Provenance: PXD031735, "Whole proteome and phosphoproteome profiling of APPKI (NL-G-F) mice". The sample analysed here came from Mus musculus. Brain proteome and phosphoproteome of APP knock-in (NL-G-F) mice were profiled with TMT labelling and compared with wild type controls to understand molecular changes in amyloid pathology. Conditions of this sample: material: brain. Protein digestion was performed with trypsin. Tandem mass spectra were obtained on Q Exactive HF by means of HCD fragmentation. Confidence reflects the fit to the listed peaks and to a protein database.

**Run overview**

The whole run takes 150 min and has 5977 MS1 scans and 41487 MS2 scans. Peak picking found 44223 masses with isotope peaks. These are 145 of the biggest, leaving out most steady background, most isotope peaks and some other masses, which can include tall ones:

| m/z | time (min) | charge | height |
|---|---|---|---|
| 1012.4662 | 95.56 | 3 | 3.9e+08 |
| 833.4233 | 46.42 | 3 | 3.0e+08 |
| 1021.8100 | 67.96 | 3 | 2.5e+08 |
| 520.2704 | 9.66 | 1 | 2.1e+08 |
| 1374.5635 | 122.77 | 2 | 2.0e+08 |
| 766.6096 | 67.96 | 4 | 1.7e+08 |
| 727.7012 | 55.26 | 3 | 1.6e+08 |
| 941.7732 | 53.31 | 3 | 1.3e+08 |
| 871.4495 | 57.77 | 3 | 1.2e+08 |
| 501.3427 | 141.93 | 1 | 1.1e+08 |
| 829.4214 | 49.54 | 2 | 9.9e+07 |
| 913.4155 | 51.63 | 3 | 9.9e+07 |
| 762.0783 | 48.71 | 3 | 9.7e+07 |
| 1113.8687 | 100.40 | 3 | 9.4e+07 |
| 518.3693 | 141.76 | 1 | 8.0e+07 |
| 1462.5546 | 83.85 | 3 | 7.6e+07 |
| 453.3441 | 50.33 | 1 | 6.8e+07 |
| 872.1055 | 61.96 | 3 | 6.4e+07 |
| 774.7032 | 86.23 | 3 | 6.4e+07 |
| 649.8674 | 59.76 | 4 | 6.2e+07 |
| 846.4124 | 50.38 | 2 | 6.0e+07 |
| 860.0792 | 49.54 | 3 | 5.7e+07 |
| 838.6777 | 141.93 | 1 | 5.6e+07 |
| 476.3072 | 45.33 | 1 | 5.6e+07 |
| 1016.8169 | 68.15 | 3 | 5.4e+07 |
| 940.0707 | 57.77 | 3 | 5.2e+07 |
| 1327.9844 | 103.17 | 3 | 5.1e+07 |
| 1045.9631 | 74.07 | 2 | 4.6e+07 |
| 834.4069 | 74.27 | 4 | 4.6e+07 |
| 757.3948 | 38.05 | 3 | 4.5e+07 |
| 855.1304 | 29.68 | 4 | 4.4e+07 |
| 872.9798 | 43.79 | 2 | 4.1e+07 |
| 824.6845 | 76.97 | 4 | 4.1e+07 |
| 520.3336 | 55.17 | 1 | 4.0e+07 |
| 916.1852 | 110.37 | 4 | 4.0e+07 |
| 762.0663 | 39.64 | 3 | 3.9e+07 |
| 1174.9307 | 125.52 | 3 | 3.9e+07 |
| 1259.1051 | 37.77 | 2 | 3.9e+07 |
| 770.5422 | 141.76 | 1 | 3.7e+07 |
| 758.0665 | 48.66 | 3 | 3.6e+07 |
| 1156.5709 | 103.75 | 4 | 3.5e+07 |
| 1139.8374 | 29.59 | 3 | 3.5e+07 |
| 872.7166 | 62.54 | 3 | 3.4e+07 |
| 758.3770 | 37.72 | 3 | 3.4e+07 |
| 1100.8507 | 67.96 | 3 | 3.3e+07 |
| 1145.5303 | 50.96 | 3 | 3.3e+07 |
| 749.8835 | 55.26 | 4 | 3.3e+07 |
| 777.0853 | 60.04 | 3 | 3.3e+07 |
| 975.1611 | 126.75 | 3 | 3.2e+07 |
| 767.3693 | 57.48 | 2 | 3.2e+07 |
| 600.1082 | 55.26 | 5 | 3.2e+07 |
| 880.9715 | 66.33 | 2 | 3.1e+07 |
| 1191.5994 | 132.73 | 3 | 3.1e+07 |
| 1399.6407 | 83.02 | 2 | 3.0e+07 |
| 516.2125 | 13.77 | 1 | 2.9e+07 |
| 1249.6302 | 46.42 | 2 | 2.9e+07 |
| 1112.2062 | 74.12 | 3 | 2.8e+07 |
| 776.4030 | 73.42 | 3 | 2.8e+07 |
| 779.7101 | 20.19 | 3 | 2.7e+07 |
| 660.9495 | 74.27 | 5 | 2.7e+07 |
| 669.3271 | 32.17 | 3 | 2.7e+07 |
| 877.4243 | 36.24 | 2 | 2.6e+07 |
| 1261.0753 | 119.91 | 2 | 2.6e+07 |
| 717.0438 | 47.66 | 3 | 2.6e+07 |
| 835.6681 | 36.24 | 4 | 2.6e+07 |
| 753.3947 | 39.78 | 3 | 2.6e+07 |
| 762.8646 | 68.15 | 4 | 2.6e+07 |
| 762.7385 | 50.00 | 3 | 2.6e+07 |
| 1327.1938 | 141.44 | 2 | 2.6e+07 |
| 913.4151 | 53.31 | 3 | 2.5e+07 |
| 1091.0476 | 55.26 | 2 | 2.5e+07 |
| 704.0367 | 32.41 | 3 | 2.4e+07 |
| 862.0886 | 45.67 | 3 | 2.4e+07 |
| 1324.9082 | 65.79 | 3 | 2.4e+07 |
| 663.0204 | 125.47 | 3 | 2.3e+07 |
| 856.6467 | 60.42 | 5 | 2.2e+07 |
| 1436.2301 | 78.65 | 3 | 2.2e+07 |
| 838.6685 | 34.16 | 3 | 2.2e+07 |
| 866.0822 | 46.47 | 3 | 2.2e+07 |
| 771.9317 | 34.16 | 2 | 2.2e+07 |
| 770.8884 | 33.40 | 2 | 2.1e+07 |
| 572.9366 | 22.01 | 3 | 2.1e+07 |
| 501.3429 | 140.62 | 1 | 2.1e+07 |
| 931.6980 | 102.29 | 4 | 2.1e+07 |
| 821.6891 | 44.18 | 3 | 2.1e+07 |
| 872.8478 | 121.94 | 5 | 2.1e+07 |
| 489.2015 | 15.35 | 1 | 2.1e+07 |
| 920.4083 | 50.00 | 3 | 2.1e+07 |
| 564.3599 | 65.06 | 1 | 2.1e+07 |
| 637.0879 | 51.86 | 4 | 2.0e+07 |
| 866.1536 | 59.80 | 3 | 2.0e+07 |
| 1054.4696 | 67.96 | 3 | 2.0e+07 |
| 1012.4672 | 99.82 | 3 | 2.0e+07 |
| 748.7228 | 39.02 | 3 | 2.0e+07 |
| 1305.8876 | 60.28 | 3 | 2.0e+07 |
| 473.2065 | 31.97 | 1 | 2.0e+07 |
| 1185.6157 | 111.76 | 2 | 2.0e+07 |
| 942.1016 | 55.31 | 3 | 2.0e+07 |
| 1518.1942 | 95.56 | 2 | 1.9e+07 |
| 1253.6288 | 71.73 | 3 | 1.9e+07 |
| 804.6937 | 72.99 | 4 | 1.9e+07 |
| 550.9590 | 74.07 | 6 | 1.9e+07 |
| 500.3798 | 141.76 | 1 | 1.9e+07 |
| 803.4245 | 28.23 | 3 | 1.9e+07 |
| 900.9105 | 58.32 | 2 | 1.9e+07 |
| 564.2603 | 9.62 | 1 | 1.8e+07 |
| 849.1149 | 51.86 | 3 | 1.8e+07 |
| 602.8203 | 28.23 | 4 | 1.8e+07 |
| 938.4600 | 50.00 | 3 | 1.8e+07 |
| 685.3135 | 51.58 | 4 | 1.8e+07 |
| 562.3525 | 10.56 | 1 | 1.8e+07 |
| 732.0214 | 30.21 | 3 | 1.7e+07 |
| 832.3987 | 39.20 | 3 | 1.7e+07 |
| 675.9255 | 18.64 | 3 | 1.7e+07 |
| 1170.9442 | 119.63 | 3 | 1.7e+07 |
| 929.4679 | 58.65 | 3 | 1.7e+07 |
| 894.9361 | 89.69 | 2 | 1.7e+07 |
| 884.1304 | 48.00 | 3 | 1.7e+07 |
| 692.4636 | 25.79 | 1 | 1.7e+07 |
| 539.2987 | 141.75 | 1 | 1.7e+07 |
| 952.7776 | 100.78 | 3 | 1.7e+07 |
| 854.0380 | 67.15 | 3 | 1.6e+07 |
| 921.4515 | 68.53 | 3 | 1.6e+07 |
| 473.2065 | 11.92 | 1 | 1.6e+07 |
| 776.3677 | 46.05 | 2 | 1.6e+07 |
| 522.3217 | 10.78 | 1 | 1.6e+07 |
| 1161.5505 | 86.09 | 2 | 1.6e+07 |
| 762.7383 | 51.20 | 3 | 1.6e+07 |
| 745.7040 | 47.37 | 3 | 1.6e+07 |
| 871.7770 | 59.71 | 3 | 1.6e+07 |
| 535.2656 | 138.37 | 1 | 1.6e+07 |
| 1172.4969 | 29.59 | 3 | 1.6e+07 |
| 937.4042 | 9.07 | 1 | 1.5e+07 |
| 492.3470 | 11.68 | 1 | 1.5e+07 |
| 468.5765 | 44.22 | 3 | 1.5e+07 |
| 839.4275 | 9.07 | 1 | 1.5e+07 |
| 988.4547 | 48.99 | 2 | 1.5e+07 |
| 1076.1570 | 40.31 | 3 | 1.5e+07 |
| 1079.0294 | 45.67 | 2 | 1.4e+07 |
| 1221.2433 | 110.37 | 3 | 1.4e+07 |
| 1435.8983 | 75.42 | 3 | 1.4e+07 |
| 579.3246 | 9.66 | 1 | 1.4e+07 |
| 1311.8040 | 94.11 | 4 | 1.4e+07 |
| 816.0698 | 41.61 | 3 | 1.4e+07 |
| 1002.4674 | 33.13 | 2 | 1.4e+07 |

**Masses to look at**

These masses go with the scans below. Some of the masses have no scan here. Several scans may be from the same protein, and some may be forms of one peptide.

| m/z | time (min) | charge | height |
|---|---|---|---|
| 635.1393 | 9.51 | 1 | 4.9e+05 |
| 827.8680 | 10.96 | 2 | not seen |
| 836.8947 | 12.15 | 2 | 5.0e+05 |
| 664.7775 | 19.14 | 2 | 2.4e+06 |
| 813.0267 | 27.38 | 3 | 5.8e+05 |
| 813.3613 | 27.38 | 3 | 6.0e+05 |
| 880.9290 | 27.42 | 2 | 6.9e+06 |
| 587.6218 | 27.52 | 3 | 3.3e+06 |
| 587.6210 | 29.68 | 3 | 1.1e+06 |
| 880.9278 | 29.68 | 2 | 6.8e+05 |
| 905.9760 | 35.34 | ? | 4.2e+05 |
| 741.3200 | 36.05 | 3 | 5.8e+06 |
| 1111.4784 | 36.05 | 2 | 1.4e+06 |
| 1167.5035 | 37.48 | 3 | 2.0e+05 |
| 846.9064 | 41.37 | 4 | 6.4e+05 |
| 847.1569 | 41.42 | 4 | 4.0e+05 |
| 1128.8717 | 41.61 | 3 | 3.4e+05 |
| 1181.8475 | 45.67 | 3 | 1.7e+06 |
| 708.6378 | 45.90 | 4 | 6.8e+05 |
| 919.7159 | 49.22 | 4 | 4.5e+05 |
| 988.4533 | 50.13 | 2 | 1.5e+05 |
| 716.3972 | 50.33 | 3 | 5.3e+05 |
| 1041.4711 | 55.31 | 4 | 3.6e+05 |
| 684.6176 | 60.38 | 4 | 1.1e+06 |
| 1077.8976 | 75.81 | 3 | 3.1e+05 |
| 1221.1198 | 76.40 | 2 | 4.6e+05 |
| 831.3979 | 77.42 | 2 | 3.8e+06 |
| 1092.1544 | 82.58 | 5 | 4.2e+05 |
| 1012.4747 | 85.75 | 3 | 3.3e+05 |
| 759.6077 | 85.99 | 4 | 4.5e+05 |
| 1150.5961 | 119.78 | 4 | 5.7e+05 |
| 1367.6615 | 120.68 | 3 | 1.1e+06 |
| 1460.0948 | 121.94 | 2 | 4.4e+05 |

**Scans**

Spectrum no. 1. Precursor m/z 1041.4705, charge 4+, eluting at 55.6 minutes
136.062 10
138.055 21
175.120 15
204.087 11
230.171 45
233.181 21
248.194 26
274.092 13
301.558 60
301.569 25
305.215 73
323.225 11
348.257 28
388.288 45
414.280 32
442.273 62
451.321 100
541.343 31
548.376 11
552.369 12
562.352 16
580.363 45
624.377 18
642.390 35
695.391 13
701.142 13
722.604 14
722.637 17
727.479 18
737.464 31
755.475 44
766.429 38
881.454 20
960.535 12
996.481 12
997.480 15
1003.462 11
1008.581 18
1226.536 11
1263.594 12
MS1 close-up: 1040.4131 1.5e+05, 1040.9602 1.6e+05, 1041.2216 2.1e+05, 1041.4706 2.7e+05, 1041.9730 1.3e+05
Peak labels: 305.215 [cleaved tag], 414.280 [a1], 442.273 [b1], 451.321 [y1], 541.343 [b2], 562.352 [y2-H2O], 580.363 [y2], 624.377 [b3-H2O], 642.390 [b3], 695.391 [y3], 727.479 [a4], 737.464 [b4-H2O], 755.475 [b4], 766.429 [y4], 881.454 [y5], 996.481 [y6], 997.480 [y6 iso1], 1008.581 [b7-H3PO4], 1226.536 [y8]
Top candidate: [TMTpro]-HVTLPSS[Phospho]PRSNT[Phospho]PM[Oxidation]GDK[TMTpro]DDDDDDDADEK[TMTpro] as its M+2 isotope
Conf.: 50%
Runners-up: [TMTpro]-HVTLPSS[Phospho]PRS[Phospho]NTPM[Oxidation]GDK[TMTpro]DDDDDDDADEK[TMTpro] as its M+2 isotope, probability 20%; [TMTpro]-HVTLPSSPRS[Phospho]NT[Phospho]PM[Oxidation]GDK[TMTpro]DDDDDDDADEK[TMTpro] as its M+2 isotope, probability 5%; [TMTpro]-HVTLPS[Phospho]SPRSNT[Phospho]PM[Oxidation]GDK[TMTpro]DDDDDDDADEK[TMTpro] as its M+2 isotope, probability 5%

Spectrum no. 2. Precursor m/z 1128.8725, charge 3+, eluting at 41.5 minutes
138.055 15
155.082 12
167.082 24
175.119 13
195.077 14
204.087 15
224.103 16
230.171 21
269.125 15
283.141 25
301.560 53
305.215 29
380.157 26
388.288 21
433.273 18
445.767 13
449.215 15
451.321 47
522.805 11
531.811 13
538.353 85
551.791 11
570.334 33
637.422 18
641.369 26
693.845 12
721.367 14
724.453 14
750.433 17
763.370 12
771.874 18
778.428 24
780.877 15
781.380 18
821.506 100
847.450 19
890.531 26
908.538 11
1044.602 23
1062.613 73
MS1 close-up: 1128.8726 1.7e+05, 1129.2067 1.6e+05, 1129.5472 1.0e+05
Peak labels: 155.082 [internal GP], 283.141 [internal PGQ], 305.215 [cleaved tag], 433.273 [b2], 445.767 [y6-H2O++], 451.321 [y1], 522.805 [y8-H2O++], 531.811 [y8++], 538.353 [y2], 551.791 [b9-H3PO4++], 570.334 [b3], 637.422 [y3], 641.369 [b4], 724.453 [y4], 750.433 [a5], 778.428 [b5], 821.506 [y5], 847.450 [b6-H3PO4], 890.531 [y6-H2O], 908.538 [y6], 1044.602 [y8-H2O], 1062.613 [y8]
Top candidate: [TMTpro]-GAHAHS[Phospho]GPTSAGSSSVPS[Phospho]PGQPGSPSVSK[TMTpro] as its M+1 isotope
Conf.: 25%
Runners-up: [TMTpro]-GAHAHS[Phospho]GPTSAGSS[Phospho]SVPSPGQPGSPSVSK[TMTpro] as its M+1 isotope, probability 10%; [TMTpro]-GAHAHS[Phospho]GPTSAGSSS[Phospho]VPSPGQPGSPSVSK[TMTpro] as its M+1 isotope, probability 10%; [TMTpro]-GAHAHS[Phospho]GPTSAGS[Phospho]SSVPSPGQPGSPSVSK[TMTpro] as its M+1 isotope, probability 10%

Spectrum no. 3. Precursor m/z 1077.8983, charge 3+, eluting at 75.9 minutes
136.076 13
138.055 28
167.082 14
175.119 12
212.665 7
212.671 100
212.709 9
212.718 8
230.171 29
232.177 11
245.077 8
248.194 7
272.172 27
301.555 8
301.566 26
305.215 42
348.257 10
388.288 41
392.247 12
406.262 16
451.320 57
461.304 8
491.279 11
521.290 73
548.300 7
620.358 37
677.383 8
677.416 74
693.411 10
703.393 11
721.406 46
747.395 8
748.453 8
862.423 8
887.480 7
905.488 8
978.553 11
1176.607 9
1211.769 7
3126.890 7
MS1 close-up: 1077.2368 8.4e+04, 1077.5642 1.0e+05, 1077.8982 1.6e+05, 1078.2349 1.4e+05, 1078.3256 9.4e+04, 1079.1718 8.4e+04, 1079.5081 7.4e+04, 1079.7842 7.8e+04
Peak labels: 136.076 [imm(Y)], 305.215 [cleaved tag], 406.262 [b1], 451.320 [y1], 521.290 [b2], 620.358 [b3], 677.416 [y3], 693.411 [a4], 703.393 [b4-H2O], 721.406 [b4], 887.480 [b6-H2O], 905.488 [b6], 978.553 [y12++], 1176.607 [b9-H3PO4]
Top candidate: [TMTpro]-TDVTPSTTS[Phospho]PPSYDSVTK[TMTpro]PEK[TMTpro] as its M+2 isotope
Conf.: 55%
Runners-up: [TMTpro]-TDVTPSTT[Phospho]SPPSYDSVTK[TMTpro]PEK[TMTpro] as its M+2 isotope, probability 15%; [TMTpro]-TDVTPST[Phospho]TSPPSYDSVTK[TMTpro]PEK[TMTpro] as its M+2 isotope, probability 10%

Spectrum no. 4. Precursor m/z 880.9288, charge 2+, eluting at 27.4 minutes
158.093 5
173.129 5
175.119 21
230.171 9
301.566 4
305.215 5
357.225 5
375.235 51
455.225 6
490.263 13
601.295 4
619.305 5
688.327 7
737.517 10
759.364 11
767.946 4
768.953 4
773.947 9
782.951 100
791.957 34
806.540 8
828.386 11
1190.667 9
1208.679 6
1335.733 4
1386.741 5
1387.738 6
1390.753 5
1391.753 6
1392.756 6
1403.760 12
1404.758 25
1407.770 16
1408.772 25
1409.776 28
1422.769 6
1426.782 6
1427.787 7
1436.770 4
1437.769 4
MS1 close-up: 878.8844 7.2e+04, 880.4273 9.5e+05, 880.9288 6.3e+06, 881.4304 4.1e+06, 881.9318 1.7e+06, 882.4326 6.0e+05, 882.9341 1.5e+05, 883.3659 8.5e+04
Peak labels: 158.093 [y1-NH3], 175.119 [y1], 305.215 [cleaved tag], 357.225 [y3-H2O], 375.235 [y3], 490.263 [y4], 601.295 [y5-H2O], 619.305 [y5], 688.327 [y6-H3PO4], 737.517 [b1], 759.364 [y7-H3PO4], 806.540 [b2-H3PO4]
Top candidate: [TMTpro]-K[TMTpro]S[Phospho]AS[Phospho]EDSIR
Conf.: 98%

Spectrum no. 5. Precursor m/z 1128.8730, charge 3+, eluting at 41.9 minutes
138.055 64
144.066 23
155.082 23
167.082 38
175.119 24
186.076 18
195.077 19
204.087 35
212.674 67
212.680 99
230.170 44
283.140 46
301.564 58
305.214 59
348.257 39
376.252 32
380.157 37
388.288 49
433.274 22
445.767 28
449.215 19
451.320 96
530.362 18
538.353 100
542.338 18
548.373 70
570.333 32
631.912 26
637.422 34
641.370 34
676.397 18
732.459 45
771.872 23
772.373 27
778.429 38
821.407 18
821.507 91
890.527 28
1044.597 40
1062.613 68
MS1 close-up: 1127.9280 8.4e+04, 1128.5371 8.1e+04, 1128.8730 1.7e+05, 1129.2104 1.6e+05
Peak labels: 283.140 [internal PGQ], 305.214 [cleaved tag], 433.274 [b2], 445.767 [y6-H3PO4++], 451.320 [y1], 538.353 [y2], 542.338 [a3], 570.333 [b3], 637.422 [y3], 641.370 [b4], 778.429 [b5], 821.507 [y5], 890.527 [y6-H3PO4], 1044.597 [y8-H3PO4]
Top candidate: [TMTpro]-GAHAHSGPTSAGSSSVPS[Phospho]PGQPGS[Phospho]PSVSK[TMTpro] as its M+1 isotope
Conf.: 15%
Runners-up: [TMTpro]-GAHAHSGPTS[Phospho]AGSSSVPSPGQPGS[Phospho]PSVSK[TMTpro] as its M+1 isotope, probability 10%; [TMTpro]-GAHAHS[Phospho]GPTSAGSSSVPSPGQPGS[Phospho]PSVSK[TMTpro] as its M+1 isotope, probability 5%; [TMTpro]-GAHAHSGPTSAGS[Phospho]SSVPSPGQPGS[Phospho]PSVSK[TMTpro] as its M+1 isotope, probability 5%

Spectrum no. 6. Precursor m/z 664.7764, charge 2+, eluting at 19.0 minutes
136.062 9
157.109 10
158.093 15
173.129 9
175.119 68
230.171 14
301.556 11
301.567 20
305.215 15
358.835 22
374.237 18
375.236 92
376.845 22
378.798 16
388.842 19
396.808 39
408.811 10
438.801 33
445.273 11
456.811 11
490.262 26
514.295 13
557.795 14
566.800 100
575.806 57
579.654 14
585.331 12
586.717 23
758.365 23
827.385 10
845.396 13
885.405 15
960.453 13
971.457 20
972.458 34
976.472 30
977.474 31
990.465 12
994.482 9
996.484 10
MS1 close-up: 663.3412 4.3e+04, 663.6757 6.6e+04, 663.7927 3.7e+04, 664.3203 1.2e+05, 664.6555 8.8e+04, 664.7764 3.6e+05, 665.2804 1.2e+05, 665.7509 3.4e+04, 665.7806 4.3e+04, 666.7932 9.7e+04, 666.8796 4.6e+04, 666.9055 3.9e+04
Compared with scan 4, the neutral mass is about 432.30 Da lighter. The peaks in common include that scan's y1, y3 and y4.
Peak labels: 157.109 [y1-H2O], 158.093 [y1-NH3], 175.119 [y1], 305.215 [cleaved tag], 375.236 [y3], 445.273 [b2-H3PO4], 490.262 [y4]
Top candidate: [TMTpro]-S[Phospho]AS[Phospho]EDSIR
Conf.: 99%

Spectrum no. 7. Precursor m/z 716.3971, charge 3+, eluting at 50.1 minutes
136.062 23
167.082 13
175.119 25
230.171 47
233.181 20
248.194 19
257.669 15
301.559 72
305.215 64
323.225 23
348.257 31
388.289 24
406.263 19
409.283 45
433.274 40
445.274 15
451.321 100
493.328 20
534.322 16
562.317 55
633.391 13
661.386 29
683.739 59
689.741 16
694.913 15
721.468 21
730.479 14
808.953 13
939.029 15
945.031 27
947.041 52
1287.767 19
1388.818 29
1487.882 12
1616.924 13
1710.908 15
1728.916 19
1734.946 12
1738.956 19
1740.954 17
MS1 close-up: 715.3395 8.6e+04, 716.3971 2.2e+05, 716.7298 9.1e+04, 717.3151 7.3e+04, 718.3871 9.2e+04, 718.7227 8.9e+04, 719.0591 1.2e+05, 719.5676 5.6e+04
Peak labels: 305.215 [cleaved tag], 409.283 [y4++], 433.274 [b1], 451.321 [y1], 493.328 [y6-H3PO4++], 534.322 [a2], 562.317 [b2], 633.391 [a3], 661.386 [b3], 683.739 [prec-H3PO4+++], 694.913 [y11-H3PO4++], 1287.767 [y10-H3PO4], 1388.818 [y11-H3PO4], 1487.882 [y12-H3PO4], 1616.924 [y13-H3PO4]
Top candidate: [TMTpro]-QEVTGSSAVS[Phospho]PIRK[TMTpro]
Conf.: 90%

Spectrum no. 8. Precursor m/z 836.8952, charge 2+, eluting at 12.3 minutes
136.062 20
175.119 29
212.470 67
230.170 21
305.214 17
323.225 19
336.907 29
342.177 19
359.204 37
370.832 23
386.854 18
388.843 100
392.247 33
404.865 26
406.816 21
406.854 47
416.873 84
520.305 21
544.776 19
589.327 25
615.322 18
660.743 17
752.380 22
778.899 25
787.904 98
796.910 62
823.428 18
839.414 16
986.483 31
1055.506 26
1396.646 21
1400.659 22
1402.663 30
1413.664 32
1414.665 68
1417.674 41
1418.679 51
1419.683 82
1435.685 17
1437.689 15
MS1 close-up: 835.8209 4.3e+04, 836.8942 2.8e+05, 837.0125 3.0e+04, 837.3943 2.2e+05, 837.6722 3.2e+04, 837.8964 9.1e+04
Peak labels: 175.119 [y1], 305.214 [cleaved tag], 342.177 [y3-NH3], 359.204 [y3], 392.247 [b1], 520.305 [b2], 544.776 [b7-H3PO4++], 589.327 [b3-H3PO4], 615.322 [y5], 752.380 [y6], 787.904 [prec-H3PO4++], 823.428 [b5-H3PO4], 839.414 [y7], 986.483 [y8], 1055.506 [y9-H3PO4]
Top candidate: [TMTpro]-SQS[Phospho]FSHQQPSR
Conf.: 99%

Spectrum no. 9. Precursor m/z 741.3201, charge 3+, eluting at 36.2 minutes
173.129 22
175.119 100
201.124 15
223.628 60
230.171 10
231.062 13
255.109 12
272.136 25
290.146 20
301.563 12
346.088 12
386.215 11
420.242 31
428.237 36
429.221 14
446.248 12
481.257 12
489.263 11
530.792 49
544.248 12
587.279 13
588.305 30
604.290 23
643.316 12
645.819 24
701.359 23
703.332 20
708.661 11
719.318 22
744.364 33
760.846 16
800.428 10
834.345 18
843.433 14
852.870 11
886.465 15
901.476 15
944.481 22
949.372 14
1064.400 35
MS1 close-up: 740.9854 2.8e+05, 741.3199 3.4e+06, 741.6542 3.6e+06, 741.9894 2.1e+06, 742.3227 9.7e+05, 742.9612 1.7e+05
Peak labels: 173.129 [internal VT-CO], 175.119 [y1], 201.124 [internal VT], 223.628 [y3++], 231.062 [internal DD], 272.136 [y2-H2O], 290.146 [y2], 346.088 [internal DDD], 420.242 [b1], 428.237 [y3-H2O], 429.221 [y3-NH3], 446.248 [y3], 481.257 [y8++], 489.263 [b2-H3PO4], 530.792 [y9++], 544.248 [y4-NH3], 588.305 [y10++], 604.290 [b3-H3PO4], 643.316 [y5-NH3], 645.819 [y11++], 703.332 [y12++], 708.661 [prec-H3PO4+++], 719.318 [b4-H3PO4], 744.364 [y6-NH3], 760.846 [y13++], 834.345 [b5-H3PO4], 843.433 [y7-NH3], 852.870 [y15-H3PO4++], 944.481 [y8-NH3], 949.372 [b6-H3PO4], 1064.400 [b7-H3PO4]
Top candidate: [TMTpro]-DS[Phospho]DDDDDVTVTVDRDR
Conf.: 99%

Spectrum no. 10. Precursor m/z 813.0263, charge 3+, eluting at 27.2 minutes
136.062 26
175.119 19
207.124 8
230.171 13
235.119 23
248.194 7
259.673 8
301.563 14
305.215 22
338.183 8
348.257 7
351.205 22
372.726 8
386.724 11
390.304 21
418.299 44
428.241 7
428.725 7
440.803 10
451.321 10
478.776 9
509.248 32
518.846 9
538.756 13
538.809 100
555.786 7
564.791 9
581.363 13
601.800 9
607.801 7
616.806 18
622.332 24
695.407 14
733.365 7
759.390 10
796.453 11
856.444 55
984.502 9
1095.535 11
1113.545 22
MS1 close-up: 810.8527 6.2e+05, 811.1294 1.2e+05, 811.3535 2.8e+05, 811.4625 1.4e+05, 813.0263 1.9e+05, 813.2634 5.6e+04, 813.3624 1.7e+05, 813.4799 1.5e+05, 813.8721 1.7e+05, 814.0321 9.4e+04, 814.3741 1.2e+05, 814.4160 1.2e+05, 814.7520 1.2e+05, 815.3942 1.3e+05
Peak labels: 175.119 [y1], 259.673 [b2++], 305.215 [cleaved tag], 338.183 [y2], 351.205 [b4-H3PO4++], 386.724 [b5-H3PO4++], 428.725 [y7++], 509.248 [y4], 622.332 [y5], 759.390 [y6], 856.444 [y7], 984.502 [y8], 1095.535 [y9-H2O], 1113.545 [y9]
Top candidate: [TMTpro]-GRNS[Phospho]ATS[Phospho]ADEQPHIGNYR
Conf.: 65%
Runners-up: [TMTpro]-GRNS[Phospho]AT[Phospho]SADEQPHIGNYR, probability 30%

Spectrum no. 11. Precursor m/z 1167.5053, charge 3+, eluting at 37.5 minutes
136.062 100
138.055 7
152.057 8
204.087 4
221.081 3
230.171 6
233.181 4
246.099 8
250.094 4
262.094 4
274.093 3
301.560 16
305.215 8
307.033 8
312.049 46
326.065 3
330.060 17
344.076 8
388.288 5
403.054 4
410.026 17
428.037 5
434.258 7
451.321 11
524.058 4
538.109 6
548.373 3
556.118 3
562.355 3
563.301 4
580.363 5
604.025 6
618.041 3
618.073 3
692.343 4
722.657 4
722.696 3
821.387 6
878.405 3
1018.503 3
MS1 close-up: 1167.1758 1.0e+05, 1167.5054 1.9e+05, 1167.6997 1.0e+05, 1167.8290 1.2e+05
Peak labels: 305.215 [cleaved tag], 434.258 [b1], 451.321 [y1], 562.355 [y2-H2O], 563.301 [b2], 580.363 [y2], 692.343 [b3], 821.387 [b4], 878.405 [b5]
Top candidate: [TMTpro]-EEEEGGEGEEEDT[Phospho]K[TMTpro]ES[Phospho]EEEEK[TMTpro] as its M+1 isotope
Conf.: 90%

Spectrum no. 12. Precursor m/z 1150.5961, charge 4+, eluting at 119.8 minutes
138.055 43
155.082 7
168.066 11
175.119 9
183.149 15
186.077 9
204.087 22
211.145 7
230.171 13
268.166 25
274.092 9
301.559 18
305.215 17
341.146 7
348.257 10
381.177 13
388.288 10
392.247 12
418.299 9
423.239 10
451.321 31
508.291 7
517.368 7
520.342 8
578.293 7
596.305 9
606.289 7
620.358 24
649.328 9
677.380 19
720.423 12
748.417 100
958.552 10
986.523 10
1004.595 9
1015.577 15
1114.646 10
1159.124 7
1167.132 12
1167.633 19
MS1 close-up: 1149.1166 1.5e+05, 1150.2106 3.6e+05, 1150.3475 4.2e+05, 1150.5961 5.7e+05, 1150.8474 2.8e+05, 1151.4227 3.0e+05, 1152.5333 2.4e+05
Peak labels: 155.082 [internal PG], 183.149 [internal PI-CO], 211.145 [internal PI], 268.166 [internal PIG], 305.215 [cleaved tag], 341.146 [internal DGAP], 381.177 [internal PPGE], 392.247 [b1], 451.321 [y1], 520.342 [y2-H3PO4], 620.358 [b3], 677.380 [b4], 720.423 [a5], 748.417 [b5], 958.552 [b7], 1004.595 [y6-H3PO4], 1015.577 [b8], 1114.646 [b9], 1167.132 [y19-H3PO4++], 1167.633 [y19-H3PO4++ iso1]
Top candidate: [TMTpro]-SLDGAPIGVVDQSPPGEGSVPGPGVISYTTIQDGRRDS[Phospho]K[TMTpro] as its M+2 isotope
Conf.: 80%

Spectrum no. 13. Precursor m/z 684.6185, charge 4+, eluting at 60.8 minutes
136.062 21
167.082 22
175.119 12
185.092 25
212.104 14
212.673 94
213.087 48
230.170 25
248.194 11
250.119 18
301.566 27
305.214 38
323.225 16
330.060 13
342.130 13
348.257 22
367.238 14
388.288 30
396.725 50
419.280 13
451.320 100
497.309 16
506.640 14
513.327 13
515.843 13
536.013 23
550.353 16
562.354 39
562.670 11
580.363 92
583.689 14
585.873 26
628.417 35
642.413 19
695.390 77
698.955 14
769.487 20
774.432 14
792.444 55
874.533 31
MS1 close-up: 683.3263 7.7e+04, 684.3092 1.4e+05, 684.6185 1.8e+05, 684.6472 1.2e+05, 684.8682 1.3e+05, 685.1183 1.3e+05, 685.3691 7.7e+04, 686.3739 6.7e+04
Peak labels: 185.092 [internal PD-CO], 212.104 [internal PN], 213.087 [internal PD], 305.214 [cleaved tag], 342.130 [internal PDE], 396.725 [y4++], 451.320 [y1], 515.843 [b3++], 550.353 [b4-H3PO4++], 562.354 [y2-H2O], 580.363 [y2], 585.873 [b5-H3PO4++], 642.413 [b6-H3PO4++], 695.390 [y3], 698.955 [b7-H3PO4++], 774.432 [y4-H2O], 792.444 [y4]
Top candidate: [TMTpro]-RK[TMTpro]HS[Phospho]AILAS[Phospho]PNPDEK[TMTpro]
Conf.: 99%

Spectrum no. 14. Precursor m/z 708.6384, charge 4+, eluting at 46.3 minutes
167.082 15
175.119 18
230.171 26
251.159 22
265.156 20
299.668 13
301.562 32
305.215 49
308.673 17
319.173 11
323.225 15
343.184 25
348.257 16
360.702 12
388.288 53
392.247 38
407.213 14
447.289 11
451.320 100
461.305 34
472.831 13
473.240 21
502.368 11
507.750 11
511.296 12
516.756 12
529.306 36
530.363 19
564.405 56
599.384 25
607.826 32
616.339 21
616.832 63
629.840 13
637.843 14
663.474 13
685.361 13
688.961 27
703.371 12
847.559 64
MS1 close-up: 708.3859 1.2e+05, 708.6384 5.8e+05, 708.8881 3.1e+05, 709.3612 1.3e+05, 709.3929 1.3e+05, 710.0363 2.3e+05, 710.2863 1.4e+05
Peak labels: 265.156 [b2++], 299.668 [b3-H2O++], 305.215 [cleaved tag], 308.673 [b3++], 343.184 [b4-H2O++], 392.247 [b1], 407.213 [b5-H2O++], 451.320 [y1], 473.240 [b6++], 502.368 [internal PK[TMTpro]-CO], 507.750 [b7-H2O++], 511.296 [b2-H2O], 516.756 [b7++], 529.306 [b2], 530.363 [internal PK[TMTpro]], 564.405 [y2], 616.339 [b3], 663.474 [y3], 685.361 [b4-H2O], 688.961 [y7++], 703.371 [b4], 847.559 [y5]
Top candidate: [TMTpro]-SHSSQNSQQS[Phospho]PK[TMTpro]PSVIK[TMTpro]
Conf.: 70%
Runners-up: [TMTpro]-SHSSQNS[Phospho]QQSPK[TMTpro]PSVIK[TMTpro], probability 15%; [TMTpro]-SHSS[Phospho]QNSQQSPK[TMTpro]PSVIK[TMTpro], probability 10%

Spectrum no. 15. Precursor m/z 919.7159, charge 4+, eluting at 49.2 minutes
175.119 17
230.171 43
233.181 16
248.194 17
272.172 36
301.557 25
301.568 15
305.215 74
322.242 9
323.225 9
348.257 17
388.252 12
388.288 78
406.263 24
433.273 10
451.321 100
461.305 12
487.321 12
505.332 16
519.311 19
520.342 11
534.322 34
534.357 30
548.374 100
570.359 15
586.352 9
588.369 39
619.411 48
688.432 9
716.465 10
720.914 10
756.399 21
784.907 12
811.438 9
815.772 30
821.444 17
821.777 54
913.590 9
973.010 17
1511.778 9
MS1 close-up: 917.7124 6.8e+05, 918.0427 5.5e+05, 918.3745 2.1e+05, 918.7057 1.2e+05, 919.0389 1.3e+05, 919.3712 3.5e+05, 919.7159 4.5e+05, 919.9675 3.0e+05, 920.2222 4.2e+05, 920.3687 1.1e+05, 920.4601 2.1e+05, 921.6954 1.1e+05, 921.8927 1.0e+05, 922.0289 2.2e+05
Peak labels: 305.215 [cleaved tag], 433.273 [b1], 451.321 [y1], 534.322 [b4++], 534.357 [y4++], 548.374 [y2], 720.914 [y7++], 756.399 [b8++], 784.907 [b9++], 1511.778 [b8]
Top candidate: [TMTpro]-QK[TMTpro]SDAEEDGVTGS[Phospho]QDEEDSK[TMTpro]PK[TMTpro]
Conf.: 55%
Runners-up: [TMTpro]-QK[TMTpro]SDAEEDGVT[Phospho]GSQDEEDSK[TMTpro]PK[TMTpro], probability 35%

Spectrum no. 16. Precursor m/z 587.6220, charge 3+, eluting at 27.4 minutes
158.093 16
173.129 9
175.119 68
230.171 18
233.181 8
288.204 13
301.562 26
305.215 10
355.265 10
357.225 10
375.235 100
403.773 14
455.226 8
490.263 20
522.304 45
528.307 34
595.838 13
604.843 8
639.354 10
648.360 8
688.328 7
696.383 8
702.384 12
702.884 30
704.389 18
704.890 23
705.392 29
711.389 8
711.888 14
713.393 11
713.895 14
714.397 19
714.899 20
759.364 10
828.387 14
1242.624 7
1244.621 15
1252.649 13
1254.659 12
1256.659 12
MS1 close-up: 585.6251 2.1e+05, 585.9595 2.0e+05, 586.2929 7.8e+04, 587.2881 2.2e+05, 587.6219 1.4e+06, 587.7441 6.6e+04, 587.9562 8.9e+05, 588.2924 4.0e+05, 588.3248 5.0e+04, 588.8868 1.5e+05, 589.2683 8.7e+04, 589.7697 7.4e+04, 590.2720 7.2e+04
Same neutral mass as scan 4, at another charge and at about the same time. Recurring here: that scan's y1, y3 and y4.
Peak labels: 158.093 [y1-NH3], 175.119 [y1], 288.204 [y2], 305.215 [cleaved tag], 357.225 [y3-H2O], 375.235 [y3], 403.773 [b2-H3PO4++], 490.263 [y4], 688.328 [y6-H3PO4], 759.364 [y7-H3PO4]
Top candidate: [TMTpro]-K[TMTpro]S[Phospho]AS[Phospho]EDSIR
Conf.: 90%
Runners-up: [TMTpro]-K[TMTpro]S[Phospho]ASEDS[Phospho]IR, probability 10%

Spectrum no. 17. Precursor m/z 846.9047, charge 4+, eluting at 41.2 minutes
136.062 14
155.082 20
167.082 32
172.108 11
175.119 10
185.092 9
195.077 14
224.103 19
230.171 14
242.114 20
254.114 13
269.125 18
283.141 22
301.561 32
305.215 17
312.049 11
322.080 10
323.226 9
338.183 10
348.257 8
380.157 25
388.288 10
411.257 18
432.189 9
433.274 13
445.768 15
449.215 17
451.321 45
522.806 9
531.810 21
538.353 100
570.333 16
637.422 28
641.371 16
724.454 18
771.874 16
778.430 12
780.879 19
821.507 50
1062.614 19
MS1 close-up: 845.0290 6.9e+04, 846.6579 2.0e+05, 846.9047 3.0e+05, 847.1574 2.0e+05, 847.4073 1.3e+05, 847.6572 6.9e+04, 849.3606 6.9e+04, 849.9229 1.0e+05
Peak labels: 155.082 [internal GP], 167.082 [internal SP-H2O], 185.092 [internal SP], 224.103 [internal PGS-H2O], 242.114 [internal PGS], 283.141 [internal PGQ], 305.215 [cleaved tag], 322.080 [internal S[Phospho]GP], 411.257 [y5++], 433.274 [b2], 445.768 [y6-H2O++], 451.321 [y1], 522.806 [y8-H2O++], 531.810 [y8++], 538.353 [y2], 570.333 [b3], 637.422 [y3], 641.371 [b4], 724.454 [y4], 778.430 [b5], 821.507 [y5], 1062.614 [y8]
Top candidate: [TMTpro]-GAHAHS[Phospho]GPTSAGSSSVPS[Phospho]PGQPGSPSVSK[TMTpro] as its M+1 isotope
Conf.: 10%
Runners-up: [TMTpro]-GAHAHSGPTSAGSSS[Phospho]VPS[Phospho]PGQPGSPSVSK[TMTpro] as its M+1 isotope, probability 10%; [TMTpro]-GAHAHSGPTS[Phospho]AGSSSVPS[Phospho]PGQPGSPSVSK[TMTpro] as its M+1 isotope, probability 10%; [TMTpro]-GAHAHSGPTSAGSS[Phospho]SVPS[Phospho]PGQPGSPSVSK[TMTpro] as its M+1 isotope, probability 10%

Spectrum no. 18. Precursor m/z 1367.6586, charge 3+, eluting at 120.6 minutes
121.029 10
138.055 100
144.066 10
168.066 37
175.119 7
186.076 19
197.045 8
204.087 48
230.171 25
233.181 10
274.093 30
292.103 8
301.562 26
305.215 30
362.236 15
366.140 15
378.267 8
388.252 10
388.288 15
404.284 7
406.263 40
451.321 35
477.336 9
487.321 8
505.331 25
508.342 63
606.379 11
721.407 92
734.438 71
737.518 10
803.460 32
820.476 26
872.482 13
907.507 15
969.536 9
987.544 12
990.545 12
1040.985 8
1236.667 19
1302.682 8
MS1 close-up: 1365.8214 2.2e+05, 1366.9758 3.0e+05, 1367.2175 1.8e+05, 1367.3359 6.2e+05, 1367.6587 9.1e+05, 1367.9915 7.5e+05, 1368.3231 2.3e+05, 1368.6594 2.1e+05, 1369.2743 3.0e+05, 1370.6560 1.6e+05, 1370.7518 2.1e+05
Peak labels: 305.215 [cleaved tag], 378.267 [a1], 406.263 [b1], 451.321 [y1], 477.336 [a2], 487.321 [b2-H2O], 505.331 [b2], 508.342 [y2], 606.379 [b3], 721.407 [b4], 734.438 [y4], 803.460 [y5-H3PO4], 820.476 [b5], 907.507 [b6], 987.544 [y7-H3PO4], 990.545 [b7-H2O], 1236.667 [b9]
Top candidate: [TMTpro]-TVTDVSTIDGNAAELVSGRPLS[Phospho]DTTEPSS[Phospho]PEGK[TMTpro] as its M+2 isotope
Conf.: 25%
Runners-up: [TMTpro]-TVTDVSTIDGNAAELVS[Phospho]GRPLSDTTEPSS[Phospho]PEGK[TMTpro] as its M+2 isotope, probability 25%; [TMTpro]-TVTDVSTIDGNAAELVSGRPLSDTT[Phospho]EPSS[Phospho]PEGK[TMTpro] as its M+2 isotope, probability 15%; [TMTpro]-TVTDVSTIDGNAAELVSGRPLSDT[Phospho]TEPSS[Phospho]PEGK[TMTpro] as its M+2 isotope, probability 15%

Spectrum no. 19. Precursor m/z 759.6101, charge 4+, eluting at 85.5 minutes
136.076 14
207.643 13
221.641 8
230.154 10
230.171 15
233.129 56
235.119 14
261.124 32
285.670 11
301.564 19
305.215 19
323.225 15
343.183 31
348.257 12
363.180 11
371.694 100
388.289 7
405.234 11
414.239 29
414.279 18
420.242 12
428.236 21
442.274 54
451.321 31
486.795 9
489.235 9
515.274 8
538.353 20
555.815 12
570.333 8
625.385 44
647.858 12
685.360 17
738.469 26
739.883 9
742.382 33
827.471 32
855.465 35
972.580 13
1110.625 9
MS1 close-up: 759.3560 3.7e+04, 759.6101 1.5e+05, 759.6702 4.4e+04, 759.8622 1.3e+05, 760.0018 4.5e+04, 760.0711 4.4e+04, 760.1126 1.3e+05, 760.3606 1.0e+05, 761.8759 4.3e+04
Peak labels: 136.076 [imm(Y)], 221.641 [b1++], 233.129 [internal PY-CO], 235.119 [internal PH], 261.124 [internal PY], 285.670 [b2++], 305.215 [cleaved tag], 343.183 [b3++], 363.180 [b4-NH3++], 371.694 [b4++], 414.279 [a1], 428.236 [b5++], 442.274 [b1], 451.321 [y1], 486.795 [y6++], 489.235 [internal PYID], 538.353 [y2], 570.333 [b2], 625.385 [y3], 685.360 [b3], 738.469 [y4], 742.382 [b4], 827.471 [a5], 855.465 [b5], 972.580 [y6]
Top candidate: [TMTpro]-HQDGLPYIDDS[Phospho]PSSS[Phospho]PHLSSK[TMTpro]
Conf.: 40%
Runners-up: [TMTpro]-HQDGLPY[Phospho]IDDS[Phospho]PSSSPHLSSK[TMTpro], probability 10%; [TMTpro]-HQDGLPYIDDS[Phospho]PSS[Phospho]SPHLSSK[TMTpro], probability 10%; [TMTpro]-HQDGLPYIDDS[Phospho]PS[Phospho]SSPHLSSK[TMTpro], probability 10%

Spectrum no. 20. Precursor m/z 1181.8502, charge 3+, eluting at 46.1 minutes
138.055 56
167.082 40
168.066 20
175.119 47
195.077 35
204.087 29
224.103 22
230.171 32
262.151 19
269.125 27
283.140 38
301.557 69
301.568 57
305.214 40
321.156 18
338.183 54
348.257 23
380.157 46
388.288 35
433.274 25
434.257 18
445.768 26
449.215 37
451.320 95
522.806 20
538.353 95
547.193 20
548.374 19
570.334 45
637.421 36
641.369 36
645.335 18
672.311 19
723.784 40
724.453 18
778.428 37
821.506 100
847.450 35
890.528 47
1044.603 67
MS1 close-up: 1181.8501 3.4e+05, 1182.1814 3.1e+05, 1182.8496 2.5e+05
Peak labels: 283.140 [internal PGQ], 305.214 [cleaved tag], 433.274 [b2], 445.768 [y6-H3PO4++], 451.320 [y1], 522.806 [y8-H3PO4++], 538.353 [y2], 547.193 [internal PS[Phospho]PGQ], 570.334 [b3], 637.421 [y3], 641.369 [b4], 724.453 [y4], 778.428 [b5], 821.506 [y5], 847.450 [b6-H3PO4], 890.528 [y6-H3PO4], 1044.603 [y8-H3PO4]
Top candidate: [TMTpro]-GAHAHS[Phospho]GPTS[Phospho]AGSSSVPS[Phospho]PGQPGS[Phospho]PSVSK[TMTpro]
Conf.: 15%
Runners-up: [TMTpro]-GAHAHSGPT[Phospho]S[Phospho]AGSSSVPS[Phospho]PGQPGS[Phospho]PSVSK[TMTpro], probability 10%; [TMTpro]-GAHAHS[Phospho]GPT[Phospho]SAGSSSVPS[Phospho]PGQPGS[Phospho]PSVSK[TMTpro], probability 10%; [TMTpro]-GAHAHS[Phospho]GPTS[Phospho]AGS[Phospho]SSVPSPGQPGS[Phospho]PSVSK[TMTpro], probability 5%

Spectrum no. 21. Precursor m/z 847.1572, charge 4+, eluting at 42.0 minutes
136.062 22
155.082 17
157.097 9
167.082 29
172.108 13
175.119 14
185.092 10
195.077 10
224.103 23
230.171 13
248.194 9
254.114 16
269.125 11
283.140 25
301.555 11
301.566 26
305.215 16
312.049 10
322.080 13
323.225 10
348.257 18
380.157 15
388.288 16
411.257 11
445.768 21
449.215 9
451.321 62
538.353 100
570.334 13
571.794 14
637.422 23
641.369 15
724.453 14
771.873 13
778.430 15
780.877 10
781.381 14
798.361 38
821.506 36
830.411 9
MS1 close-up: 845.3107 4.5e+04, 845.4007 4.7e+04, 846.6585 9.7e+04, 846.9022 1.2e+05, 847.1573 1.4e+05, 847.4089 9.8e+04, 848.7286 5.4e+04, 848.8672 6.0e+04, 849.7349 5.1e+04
Peak labels: 155.082 [internal GP], 157.097 [internal PS-CO], 167.082 [internal PS-H2O], 185.092 [internal PS], 283.140 [internal PGQ], 305.215 [cleaved tag], 322.080 [internal S[Phospho]PG], 411.257 [y5++], 445.768 [y6-H3PO4++], 451.321 [y1], 538.353 [y2], 570.334 [b3], 571.794 [y8++], 637.422 [y3], 641.369 [b4], 724.453 [y4], 778.430 [b5], 821.506 [y5]
Top candidate: [TMTpro]-GAHAHSGPTSAGSSSVPS[Phospho]PGQPGS[Phospho]PSVSK[TMTpro] as its M+2 isotope
Conf.: 30%
Runners-up: [TMTpro]-GAHAHS[Phospho]GPTSAGSSSVPSPGQPGS[Phospho]PSVSK[TMTpro] as its M+2 isotope, probability 10%; [TMTpro]-GAHAHSGPTSAGSSS[Phospho]VPSPGQPGS[Phospho]PSVSK[TMTpro] as its M+2 isotope, probability 10%; [TMTpro]-GAHAHSGPTS[Phospho]AGSSSVPSPGQPGS[Phospho]PSVSK[TMTpro] as its M+2 isotope, probability 10%

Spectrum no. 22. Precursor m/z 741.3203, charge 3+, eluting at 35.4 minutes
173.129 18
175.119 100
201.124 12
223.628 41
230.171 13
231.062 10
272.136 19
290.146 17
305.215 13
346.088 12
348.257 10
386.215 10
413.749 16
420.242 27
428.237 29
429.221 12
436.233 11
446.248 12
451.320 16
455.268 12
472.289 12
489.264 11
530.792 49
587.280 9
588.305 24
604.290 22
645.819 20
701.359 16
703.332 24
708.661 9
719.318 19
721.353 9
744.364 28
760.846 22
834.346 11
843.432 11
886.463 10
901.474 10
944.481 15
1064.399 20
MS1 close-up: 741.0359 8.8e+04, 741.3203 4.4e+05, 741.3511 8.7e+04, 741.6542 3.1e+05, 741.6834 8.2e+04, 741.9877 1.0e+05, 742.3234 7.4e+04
The same precursor as scan 9. The peaks in common include that scan's y2, y3, y3++, y9++, y10++, y11++, y12++ and y13++.
Peak labels: 173.129 [internal VT-CO], 175.119 [y1], 201.124 [internal VT], 223.628 [y3++], 231.062 [internal DD], 272.136 [y2-H2O], 290.146 [y2], 305.215 [cleaved tag], 346.088 [internal DDD], 420.242 [b1], 428.237 [y3-H2O], 429.221 [y3-NH3], 446.248 [y3], 489.264 [b2-H3PO4], 530.792 [y9++], 588.305 [y10++], 604.290 [b3-H3PO4], 645.819 [y11++], 703.332 [y12++], 708.661 [prec-H3PO4+++], 719.318 [b4-H3PO4], 744.364 [y6-NH3], 760.846 [y13++], 834.346 [b5-H3PO4], 843.432 [y7-NH3], 944.481 [y8-NH3], 1064.399 [b7-H3PO4]
Top candidate: [TMTpro]-DS[Phospho]DDDDDVTVTVDRDR
Conf.: 99%

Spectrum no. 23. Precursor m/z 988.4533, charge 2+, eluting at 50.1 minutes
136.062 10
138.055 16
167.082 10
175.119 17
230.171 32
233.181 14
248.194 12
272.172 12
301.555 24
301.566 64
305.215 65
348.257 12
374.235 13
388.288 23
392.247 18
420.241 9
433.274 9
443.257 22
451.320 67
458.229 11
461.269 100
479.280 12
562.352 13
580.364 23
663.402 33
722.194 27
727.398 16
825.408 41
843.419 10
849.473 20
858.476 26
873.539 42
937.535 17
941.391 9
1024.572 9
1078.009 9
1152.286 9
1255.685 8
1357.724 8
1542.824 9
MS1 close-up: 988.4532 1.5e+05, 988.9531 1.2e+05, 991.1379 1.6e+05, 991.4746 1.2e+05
Peak labels: 305.215 [cleaved tag], 392.247 [b1], 451.320 [y1], 461.269 [b2-H3PO4], 562.352 [y2-H2O], 580.364 [y2], 663.402 [y3-CH4SO], 727.398 [y3], 873.539 [y5-CH4SO], 937.535 [y5], 941.391 [b6-H3PO4], 1024.572 [y6]
Top candidate: [TMTpro]-SS[Phospho]PS[Phospho]ESPLM[Oxidation]EK[TMTpro]
Conf.: 45%
Runners-up: [TMTpro]-SSPS[Phospho]ES[Phospho]PLM[Oxidation]EK[TMTpro], probability 35%; [TMTpro]-SS[Phospho]PSES[Phospho]PLM[Oxidation]EK[TMTpro], probability 15%

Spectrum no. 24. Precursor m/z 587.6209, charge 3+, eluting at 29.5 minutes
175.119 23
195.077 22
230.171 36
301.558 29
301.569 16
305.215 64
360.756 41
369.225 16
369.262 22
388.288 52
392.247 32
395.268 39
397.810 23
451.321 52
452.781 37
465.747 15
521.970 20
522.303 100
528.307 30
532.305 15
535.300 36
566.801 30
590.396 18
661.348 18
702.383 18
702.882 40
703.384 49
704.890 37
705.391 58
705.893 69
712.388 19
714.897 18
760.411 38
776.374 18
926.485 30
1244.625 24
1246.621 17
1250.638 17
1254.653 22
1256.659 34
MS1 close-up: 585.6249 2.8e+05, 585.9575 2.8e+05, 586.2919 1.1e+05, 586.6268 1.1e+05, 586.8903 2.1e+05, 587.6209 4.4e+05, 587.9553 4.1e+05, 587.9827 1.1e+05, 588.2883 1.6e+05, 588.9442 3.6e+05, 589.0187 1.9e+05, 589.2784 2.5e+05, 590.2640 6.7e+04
Peak labels: 305.215 [cleaved tag], 360.756 [y3++], 392.247 [b1], 395.268 [y4-H3PO4++], 451.321 [y1], 452.781 [y5-H3PO4++], 532.305 [b3-H3PO4], 590.396 [y2-NH3], 661.348 [b4-H3PO4], 776.374 [b5-H3PO4]
Top candidate: [TMTpro]-SAS[Phospho]EDS[Phospho]IRK[TMTpro]
Conf.: 95%

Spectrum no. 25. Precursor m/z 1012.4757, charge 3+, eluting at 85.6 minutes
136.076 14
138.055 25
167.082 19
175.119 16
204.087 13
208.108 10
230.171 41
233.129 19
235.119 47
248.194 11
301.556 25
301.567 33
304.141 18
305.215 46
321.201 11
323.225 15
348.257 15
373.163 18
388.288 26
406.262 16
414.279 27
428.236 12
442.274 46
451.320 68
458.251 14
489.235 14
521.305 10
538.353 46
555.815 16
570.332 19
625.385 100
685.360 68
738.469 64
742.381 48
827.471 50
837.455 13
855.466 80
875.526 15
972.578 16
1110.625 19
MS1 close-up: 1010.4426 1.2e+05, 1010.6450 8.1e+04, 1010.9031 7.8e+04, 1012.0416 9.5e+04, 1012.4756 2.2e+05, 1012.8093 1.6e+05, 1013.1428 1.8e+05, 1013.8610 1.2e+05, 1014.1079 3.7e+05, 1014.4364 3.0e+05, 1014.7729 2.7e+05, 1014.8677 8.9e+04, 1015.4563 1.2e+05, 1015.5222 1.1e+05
Peak labels: 136.076 [imm(Y)], 235.119 [internal PH], 305.215 [cleaved tag], 414.279 [a1], 428.236 [b5++], 442.274 [b1], 451.320 [y1], 489.235 [internal PYID], 521.305 [y7-H3PO4++], 538.353 [y2], 570.332 [b2], 625.385 [y3], 685.360 [b3], 738.469 [y4], 742.381 [b4], 827.471 [a5], 837.455 [b5-H2O], 855.466 [b5], 875.526 [y5], 972.578 [y6]
Top candidate: [TMTpro]-HQDGLPYIDDS[Phospho]PSSS[Phospho]PHLSSK[TMTpro]
Conf.: 35%
Runners-up: [TMTpro]-HQDGLPYIDDSPSS[Phospho]S[Phospho]PHLSSK[TMTpro], probability 30%; [TMTpro]-HQDGLPYIDDSPS[Phospho]SS[Phospho]PHLSSK[TMTpro], probability 15%; [TMTpro]-HQDGLPY[Phospho]IDDSPSSS[Phospho]PHLSSK[TMTpro], probability 10%

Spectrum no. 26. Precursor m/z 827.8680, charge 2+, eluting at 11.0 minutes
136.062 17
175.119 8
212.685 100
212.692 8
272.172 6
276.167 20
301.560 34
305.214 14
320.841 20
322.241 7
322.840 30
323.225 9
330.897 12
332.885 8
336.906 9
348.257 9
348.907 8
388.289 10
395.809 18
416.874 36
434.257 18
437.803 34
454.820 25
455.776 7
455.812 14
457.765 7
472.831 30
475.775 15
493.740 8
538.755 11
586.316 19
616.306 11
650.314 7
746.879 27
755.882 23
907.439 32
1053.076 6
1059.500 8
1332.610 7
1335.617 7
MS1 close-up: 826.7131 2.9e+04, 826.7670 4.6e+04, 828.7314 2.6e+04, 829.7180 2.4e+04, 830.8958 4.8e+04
Peak labels: 175.119 [y1], 276.167 [y2], 305.214 [cleaved tag], 434.257 [b1], 616.306 [y6], 650.314 [b3-H3PO4], 907.439 [y9]
Top candidate: [TMTpro]-EM[Oxidation]S[Phospho]PGHGPGETR
Conf.: 90%

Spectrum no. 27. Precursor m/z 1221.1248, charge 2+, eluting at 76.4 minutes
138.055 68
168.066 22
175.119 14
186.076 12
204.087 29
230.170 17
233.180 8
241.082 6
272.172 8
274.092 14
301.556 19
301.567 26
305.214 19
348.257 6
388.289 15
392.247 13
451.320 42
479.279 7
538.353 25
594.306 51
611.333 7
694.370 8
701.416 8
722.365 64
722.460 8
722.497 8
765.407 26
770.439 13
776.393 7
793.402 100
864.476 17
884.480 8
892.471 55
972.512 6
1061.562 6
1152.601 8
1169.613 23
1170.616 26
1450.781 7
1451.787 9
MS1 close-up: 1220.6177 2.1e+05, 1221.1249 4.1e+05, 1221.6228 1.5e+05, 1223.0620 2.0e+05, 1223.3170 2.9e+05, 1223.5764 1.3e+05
Peak labels: 305.214 [cleaved tag], 392.247 [b1], 451.320 [y1], 479.279 [b2], 538.353 [y2], 594.306 [b3], 694.370 [a4], 701.416 [y3], 722.365 [b4], 765.407 [a5], 770.439 [y4-H3PO4], 793.402 [b5], 864.476 [a6], 884.480 [y5-H3PO4], 892.471 [b6], 1169.613 [y8-H3PO4], 1170.616 [y8-H3PO4 iso1], 1450.781 [y11-H3PO4], 1451.787 [y11-H3PO4 iso1]
Top candidate: [TMTpro]-SSDQAVPAIPTSNS[Phospho]YSK[TMTpro] as its M+1 isotope
Conf.: 95%

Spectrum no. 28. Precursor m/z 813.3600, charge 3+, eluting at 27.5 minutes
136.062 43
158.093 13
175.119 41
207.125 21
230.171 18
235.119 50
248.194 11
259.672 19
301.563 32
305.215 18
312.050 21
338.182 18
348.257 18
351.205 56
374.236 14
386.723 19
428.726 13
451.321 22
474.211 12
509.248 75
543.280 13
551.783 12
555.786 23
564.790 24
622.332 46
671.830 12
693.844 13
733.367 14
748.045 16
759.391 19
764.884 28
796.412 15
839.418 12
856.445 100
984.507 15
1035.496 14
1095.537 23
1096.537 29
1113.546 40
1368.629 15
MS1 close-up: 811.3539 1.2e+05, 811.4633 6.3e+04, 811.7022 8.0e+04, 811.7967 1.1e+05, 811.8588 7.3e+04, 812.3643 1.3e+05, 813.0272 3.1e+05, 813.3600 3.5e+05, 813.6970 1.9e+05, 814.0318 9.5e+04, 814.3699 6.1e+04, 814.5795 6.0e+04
Peak labels: 158.093 [y1-NH3], 175.119 [y1], 207.125 [internal PH-CO], 235.119 [internal PH], 259.672 [b2++], 305.215 [cleaved tag], 338.182 [y2], 351.205 [b4-H3PO4++], 386.723 [b5-H3PO4++], 428.726 [y7++], 509.248 [y4], 622.332 [y5], 759.391 [y6], 839.418 [y7-NH3], 856.445 [y7], 984.507 [y8], 1095.537 [y9-H2O], 1096.537 [y9-H2O iso1], 1113.546 [y9], 1368.629 [y12-H3PO4]
Top candidate: [TMTpro]-GRNS[Phospho]ATS[Phospho]ADEQPHIGNYR as its M+1 isotope
Conf.: 85%
Runners-up: [TMTpro]-GRNS[Phospho]AT[Phospho]SADEQPHIGNYR as its M+1 isotope, probability 10%

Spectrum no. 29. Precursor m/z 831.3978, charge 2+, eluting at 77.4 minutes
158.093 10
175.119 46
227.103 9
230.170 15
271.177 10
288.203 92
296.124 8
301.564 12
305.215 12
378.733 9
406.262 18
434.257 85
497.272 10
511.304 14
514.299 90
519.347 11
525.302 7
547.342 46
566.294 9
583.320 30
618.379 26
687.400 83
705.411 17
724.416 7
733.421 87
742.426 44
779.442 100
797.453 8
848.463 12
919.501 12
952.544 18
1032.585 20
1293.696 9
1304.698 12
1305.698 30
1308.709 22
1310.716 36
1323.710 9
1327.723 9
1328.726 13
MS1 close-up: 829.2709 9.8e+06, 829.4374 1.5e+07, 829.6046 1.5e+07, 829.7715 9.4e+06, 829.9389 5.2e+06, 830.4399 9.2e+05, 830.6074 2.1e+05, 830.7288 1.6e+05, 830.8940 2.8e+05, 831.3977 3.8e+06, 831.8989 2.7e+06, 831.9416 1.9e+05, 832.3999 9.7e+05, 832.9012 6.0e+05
Peak labels: 158.093 [y1-NH3], 175.119 [y1], 227.103 [internal PE], 271.177 [y2-NH3], 288.203 [y2], 305.215 [cleaved tag], 406.262 [a1], 434.257 [b1], 497.272 [y4-NH3], 514.299 [y4], 519.347 [a2], 547.342 [b2], 583.320 [y5-H3PO4], 618.379 [b3], 687.400 [b4-H3PO4], 779.442 [y7-H3PO4]
Top candidate: [TMTpro]-ELAS[Phospho]PVS[Phospho]PELR
Conf.: 99%

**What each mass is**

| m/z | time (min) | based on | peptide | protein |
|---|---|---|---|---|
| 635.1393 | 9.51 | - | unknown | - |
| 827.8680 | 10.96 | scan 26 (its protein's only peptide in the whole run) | [TMTpro]-EM[Oxidation]S[Phospho]PGHGPGETR | Epb41l2 (rests on one peptide) |
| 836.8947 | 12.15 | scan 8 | [TMTpro]-SQS[Phospho]FSHQQPSR | Trappc14 |
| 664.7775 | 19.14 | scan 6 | [TMTpro]-S[Phospho]AS[Phospho]EDSIR | Scn2a |
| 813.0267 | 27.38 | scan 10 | [TMTpro]-GRNS[Phospho]ATS[Phospho]ADEQPHIGNYR (site uncertain) | Mark2 |
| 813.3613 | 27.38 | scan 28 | [TMTpro]-GRNS[Phospho]ATS[Phospho]ADEQPHIGNYR as its M+1 isotope (site uncertain) | Mark2 |
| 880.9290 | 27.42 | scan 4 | [TMTpro]-K[TMTpro]S[Phospho]AS[Phospho]EDSIR | Scn2a |
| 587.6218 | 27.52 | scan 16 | [TMTpro]-K[TMTpro]S[Phospho]AS[Phospho]EDSIR (site uncertain) | Scn2a |
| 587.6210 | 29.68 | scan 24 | [TMTpro]-SAS[Phospho]EDS[Phospho]IRK[TMTpro] | Scn2a |
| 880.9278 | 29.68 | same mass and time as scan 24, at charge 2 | [TMTpro]-SAS[Phospho]EDS[Phospho]IRK[TMTpro] | Scn2a |
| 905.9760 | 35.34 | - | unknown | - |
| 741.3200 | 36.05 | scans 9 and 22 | [TMTpro]-DS[Phospho]DDDDDVTVTVDRDR | Stx1a |
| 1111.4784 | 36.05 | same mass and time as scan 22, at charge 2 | [TMTpro]-DS[Phospho]DDDDDVTVTVDRDR | Stx1a |
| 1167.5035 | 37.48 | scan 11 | [TMTpro]-EEEEGGEGEEEDT[Phospho]K[TMTpro]ES[Phospho]EEEEK[TMTpro] as its M+1 isotope | Nefl |
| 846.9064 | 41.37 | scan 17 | [TMTpro]-GAHAHS[Phospho]GPTSAGSSSVPS[Phospho]PGQPGSPSVSK[TMTpro] as its M+1 isotope (only a guess) | Pclo, if the peptide is right |
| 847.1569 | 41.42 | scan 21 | [TMTpro]-GAHAHSGPTSAGSSSVPS[Phospho]PGQPGS[Phospho]PSVSK[TMTpro] as its M+2 isotope (only a guess) | Pclo, if the peptide is right |
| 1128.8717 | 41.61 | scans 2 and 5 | [TMTpro]-GAHAHS[Phospho]GPTSAGSSSVPS[Phospho]PGQPGSPSVSK[TMTpro] as its M+1 isotope (only a guess) | Pclo, if the peptide is right |
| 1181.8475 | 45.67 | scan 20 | [TMTpro]-GAHAHS[Phospho]GPTS[Phospho]AGSSSVPS[Phospho]PGQPGS[Phospho]PSVSK[TMTpro] (only a guess) | Pclo, if the peptide is right |
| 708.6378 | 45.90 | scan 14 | [TMTpro]-SHSSQNSQQS[Phospho]PK[TMTpro]PSVIK[TMTpro] (site uncertain) | Pclo |
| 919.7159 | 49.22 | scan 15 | [TMTpro]-QK[TMTpro]SDAEEDGVTGS[Phospho]QDEEDSK[TMTpro]PK[TMTpro] (site uncertain) | Canx |
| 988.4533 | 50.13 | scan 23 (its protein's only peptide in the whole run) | [TMTpro]-SS[Phospho]PS[Phospho]ESPLM[Oxidation]EK[TMTpro] (site uncertain) | Slc20a1 (rests on one peptide) |
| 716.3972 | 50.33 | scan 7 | [TMTpro]-QEVTGSSAVS[Phospho]PIRK[TMTpro] | Cnksr2 |
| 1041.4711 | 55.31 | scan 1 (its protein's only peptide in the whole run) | [TMTpro]-HVTLPSS[Phospho]PRSNT[Phospho]PM[Oxidation]GDK[TMTpro]DDDDDDDADEK[TMTpro] as its M+2 isotope (site uncertain) | Ubr4 (rests on one peptide) |
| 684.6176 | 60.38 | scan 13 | [TMTpro]-RK[TMTpro]HS[Phospho]AILAS[Phospho]PNPDEK[TMTpro] | Stx1a |
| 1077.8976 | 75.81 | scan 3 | [TMTpro]-TDVTPSTTS[Phospho]PPSYDSVTK[TMTpro]PEK[TMTpro] as its M+2 isotope (site uncertain) | Scn2a |
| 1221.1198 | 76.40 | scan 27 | [TMTpro]-SSDQAVPAIPTSNS[Phospho]YSK[TMTpro] as its M+1 isotope | Mark2 |
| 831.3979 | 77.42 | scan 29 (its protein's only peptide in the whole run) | [TMTpro]-ELAS[Phospho]PVS[Phospho]PELR | Ubr4 (rests on one peptide) |
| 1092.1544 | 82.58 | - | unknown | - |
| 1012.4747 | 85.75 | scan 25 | [TMTpro]-HQDGLPYIDDS[Phospho]PSSS[Phospho]PHLSSK[TMTpro] (site uncertain) | Bcr |
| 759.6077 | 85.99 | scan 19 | [TMTpro]-HQDGLPYIDDS[Phospho]PSSS[Phospho]PHLSSK[TMTpro] (only a guess) | Bcr, if the peptide is right |
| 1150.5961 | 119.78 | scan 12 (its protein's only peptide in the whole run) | [TMTpro]-SLDGAPIGVVDQSPPGEGSVPGPGVISYTTIQDGRRDS[Phospho]K[TMTpro] as its M+2 isotope (uncertain) | Epb41l2, if the peptide is right (rests on one peptide) |
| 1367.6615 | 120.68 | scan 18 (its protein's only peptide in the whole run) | [TMTpro]-TVTDVSTIDGNAAELVSGRPLS[Phospho]DTTEPSS[Phospho]PEGK[TMTpro] as its M+2 isotope (only a guess) | Pakap, if the peptide is right (rests on one peptide) |
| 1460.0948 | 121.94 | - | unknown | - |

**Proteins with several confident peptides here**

- Scans 1 and 29: 2 peptides of E3 ubiquitin-protein ligase UBR4 (Ubr4, A2AN08). These scans cover residues 175-185 and 2710-2737 of its 5180 residues.
- Scans 3, 4, 6, 16 and 24: 4 peptides of Sodium channel protein type 2 subunit alpha (Scn2a, B1AWN6). These scans cover residues 525-534 and 1964-1984 of its 2006 residues.
- Scans 9, 13 and 22: 2 peptides of Syntaxin-1A (Stx1a, O35526). These scans cover residues 13-28 and 56-70 of its 288 residues.
- Scans 10, 27 and 28: 2 peptides of Serine/threonine-protein kinase MARK2 (Mark2, Q05512). These scans cover residues 37-54 and 408-424 of its 776 residues.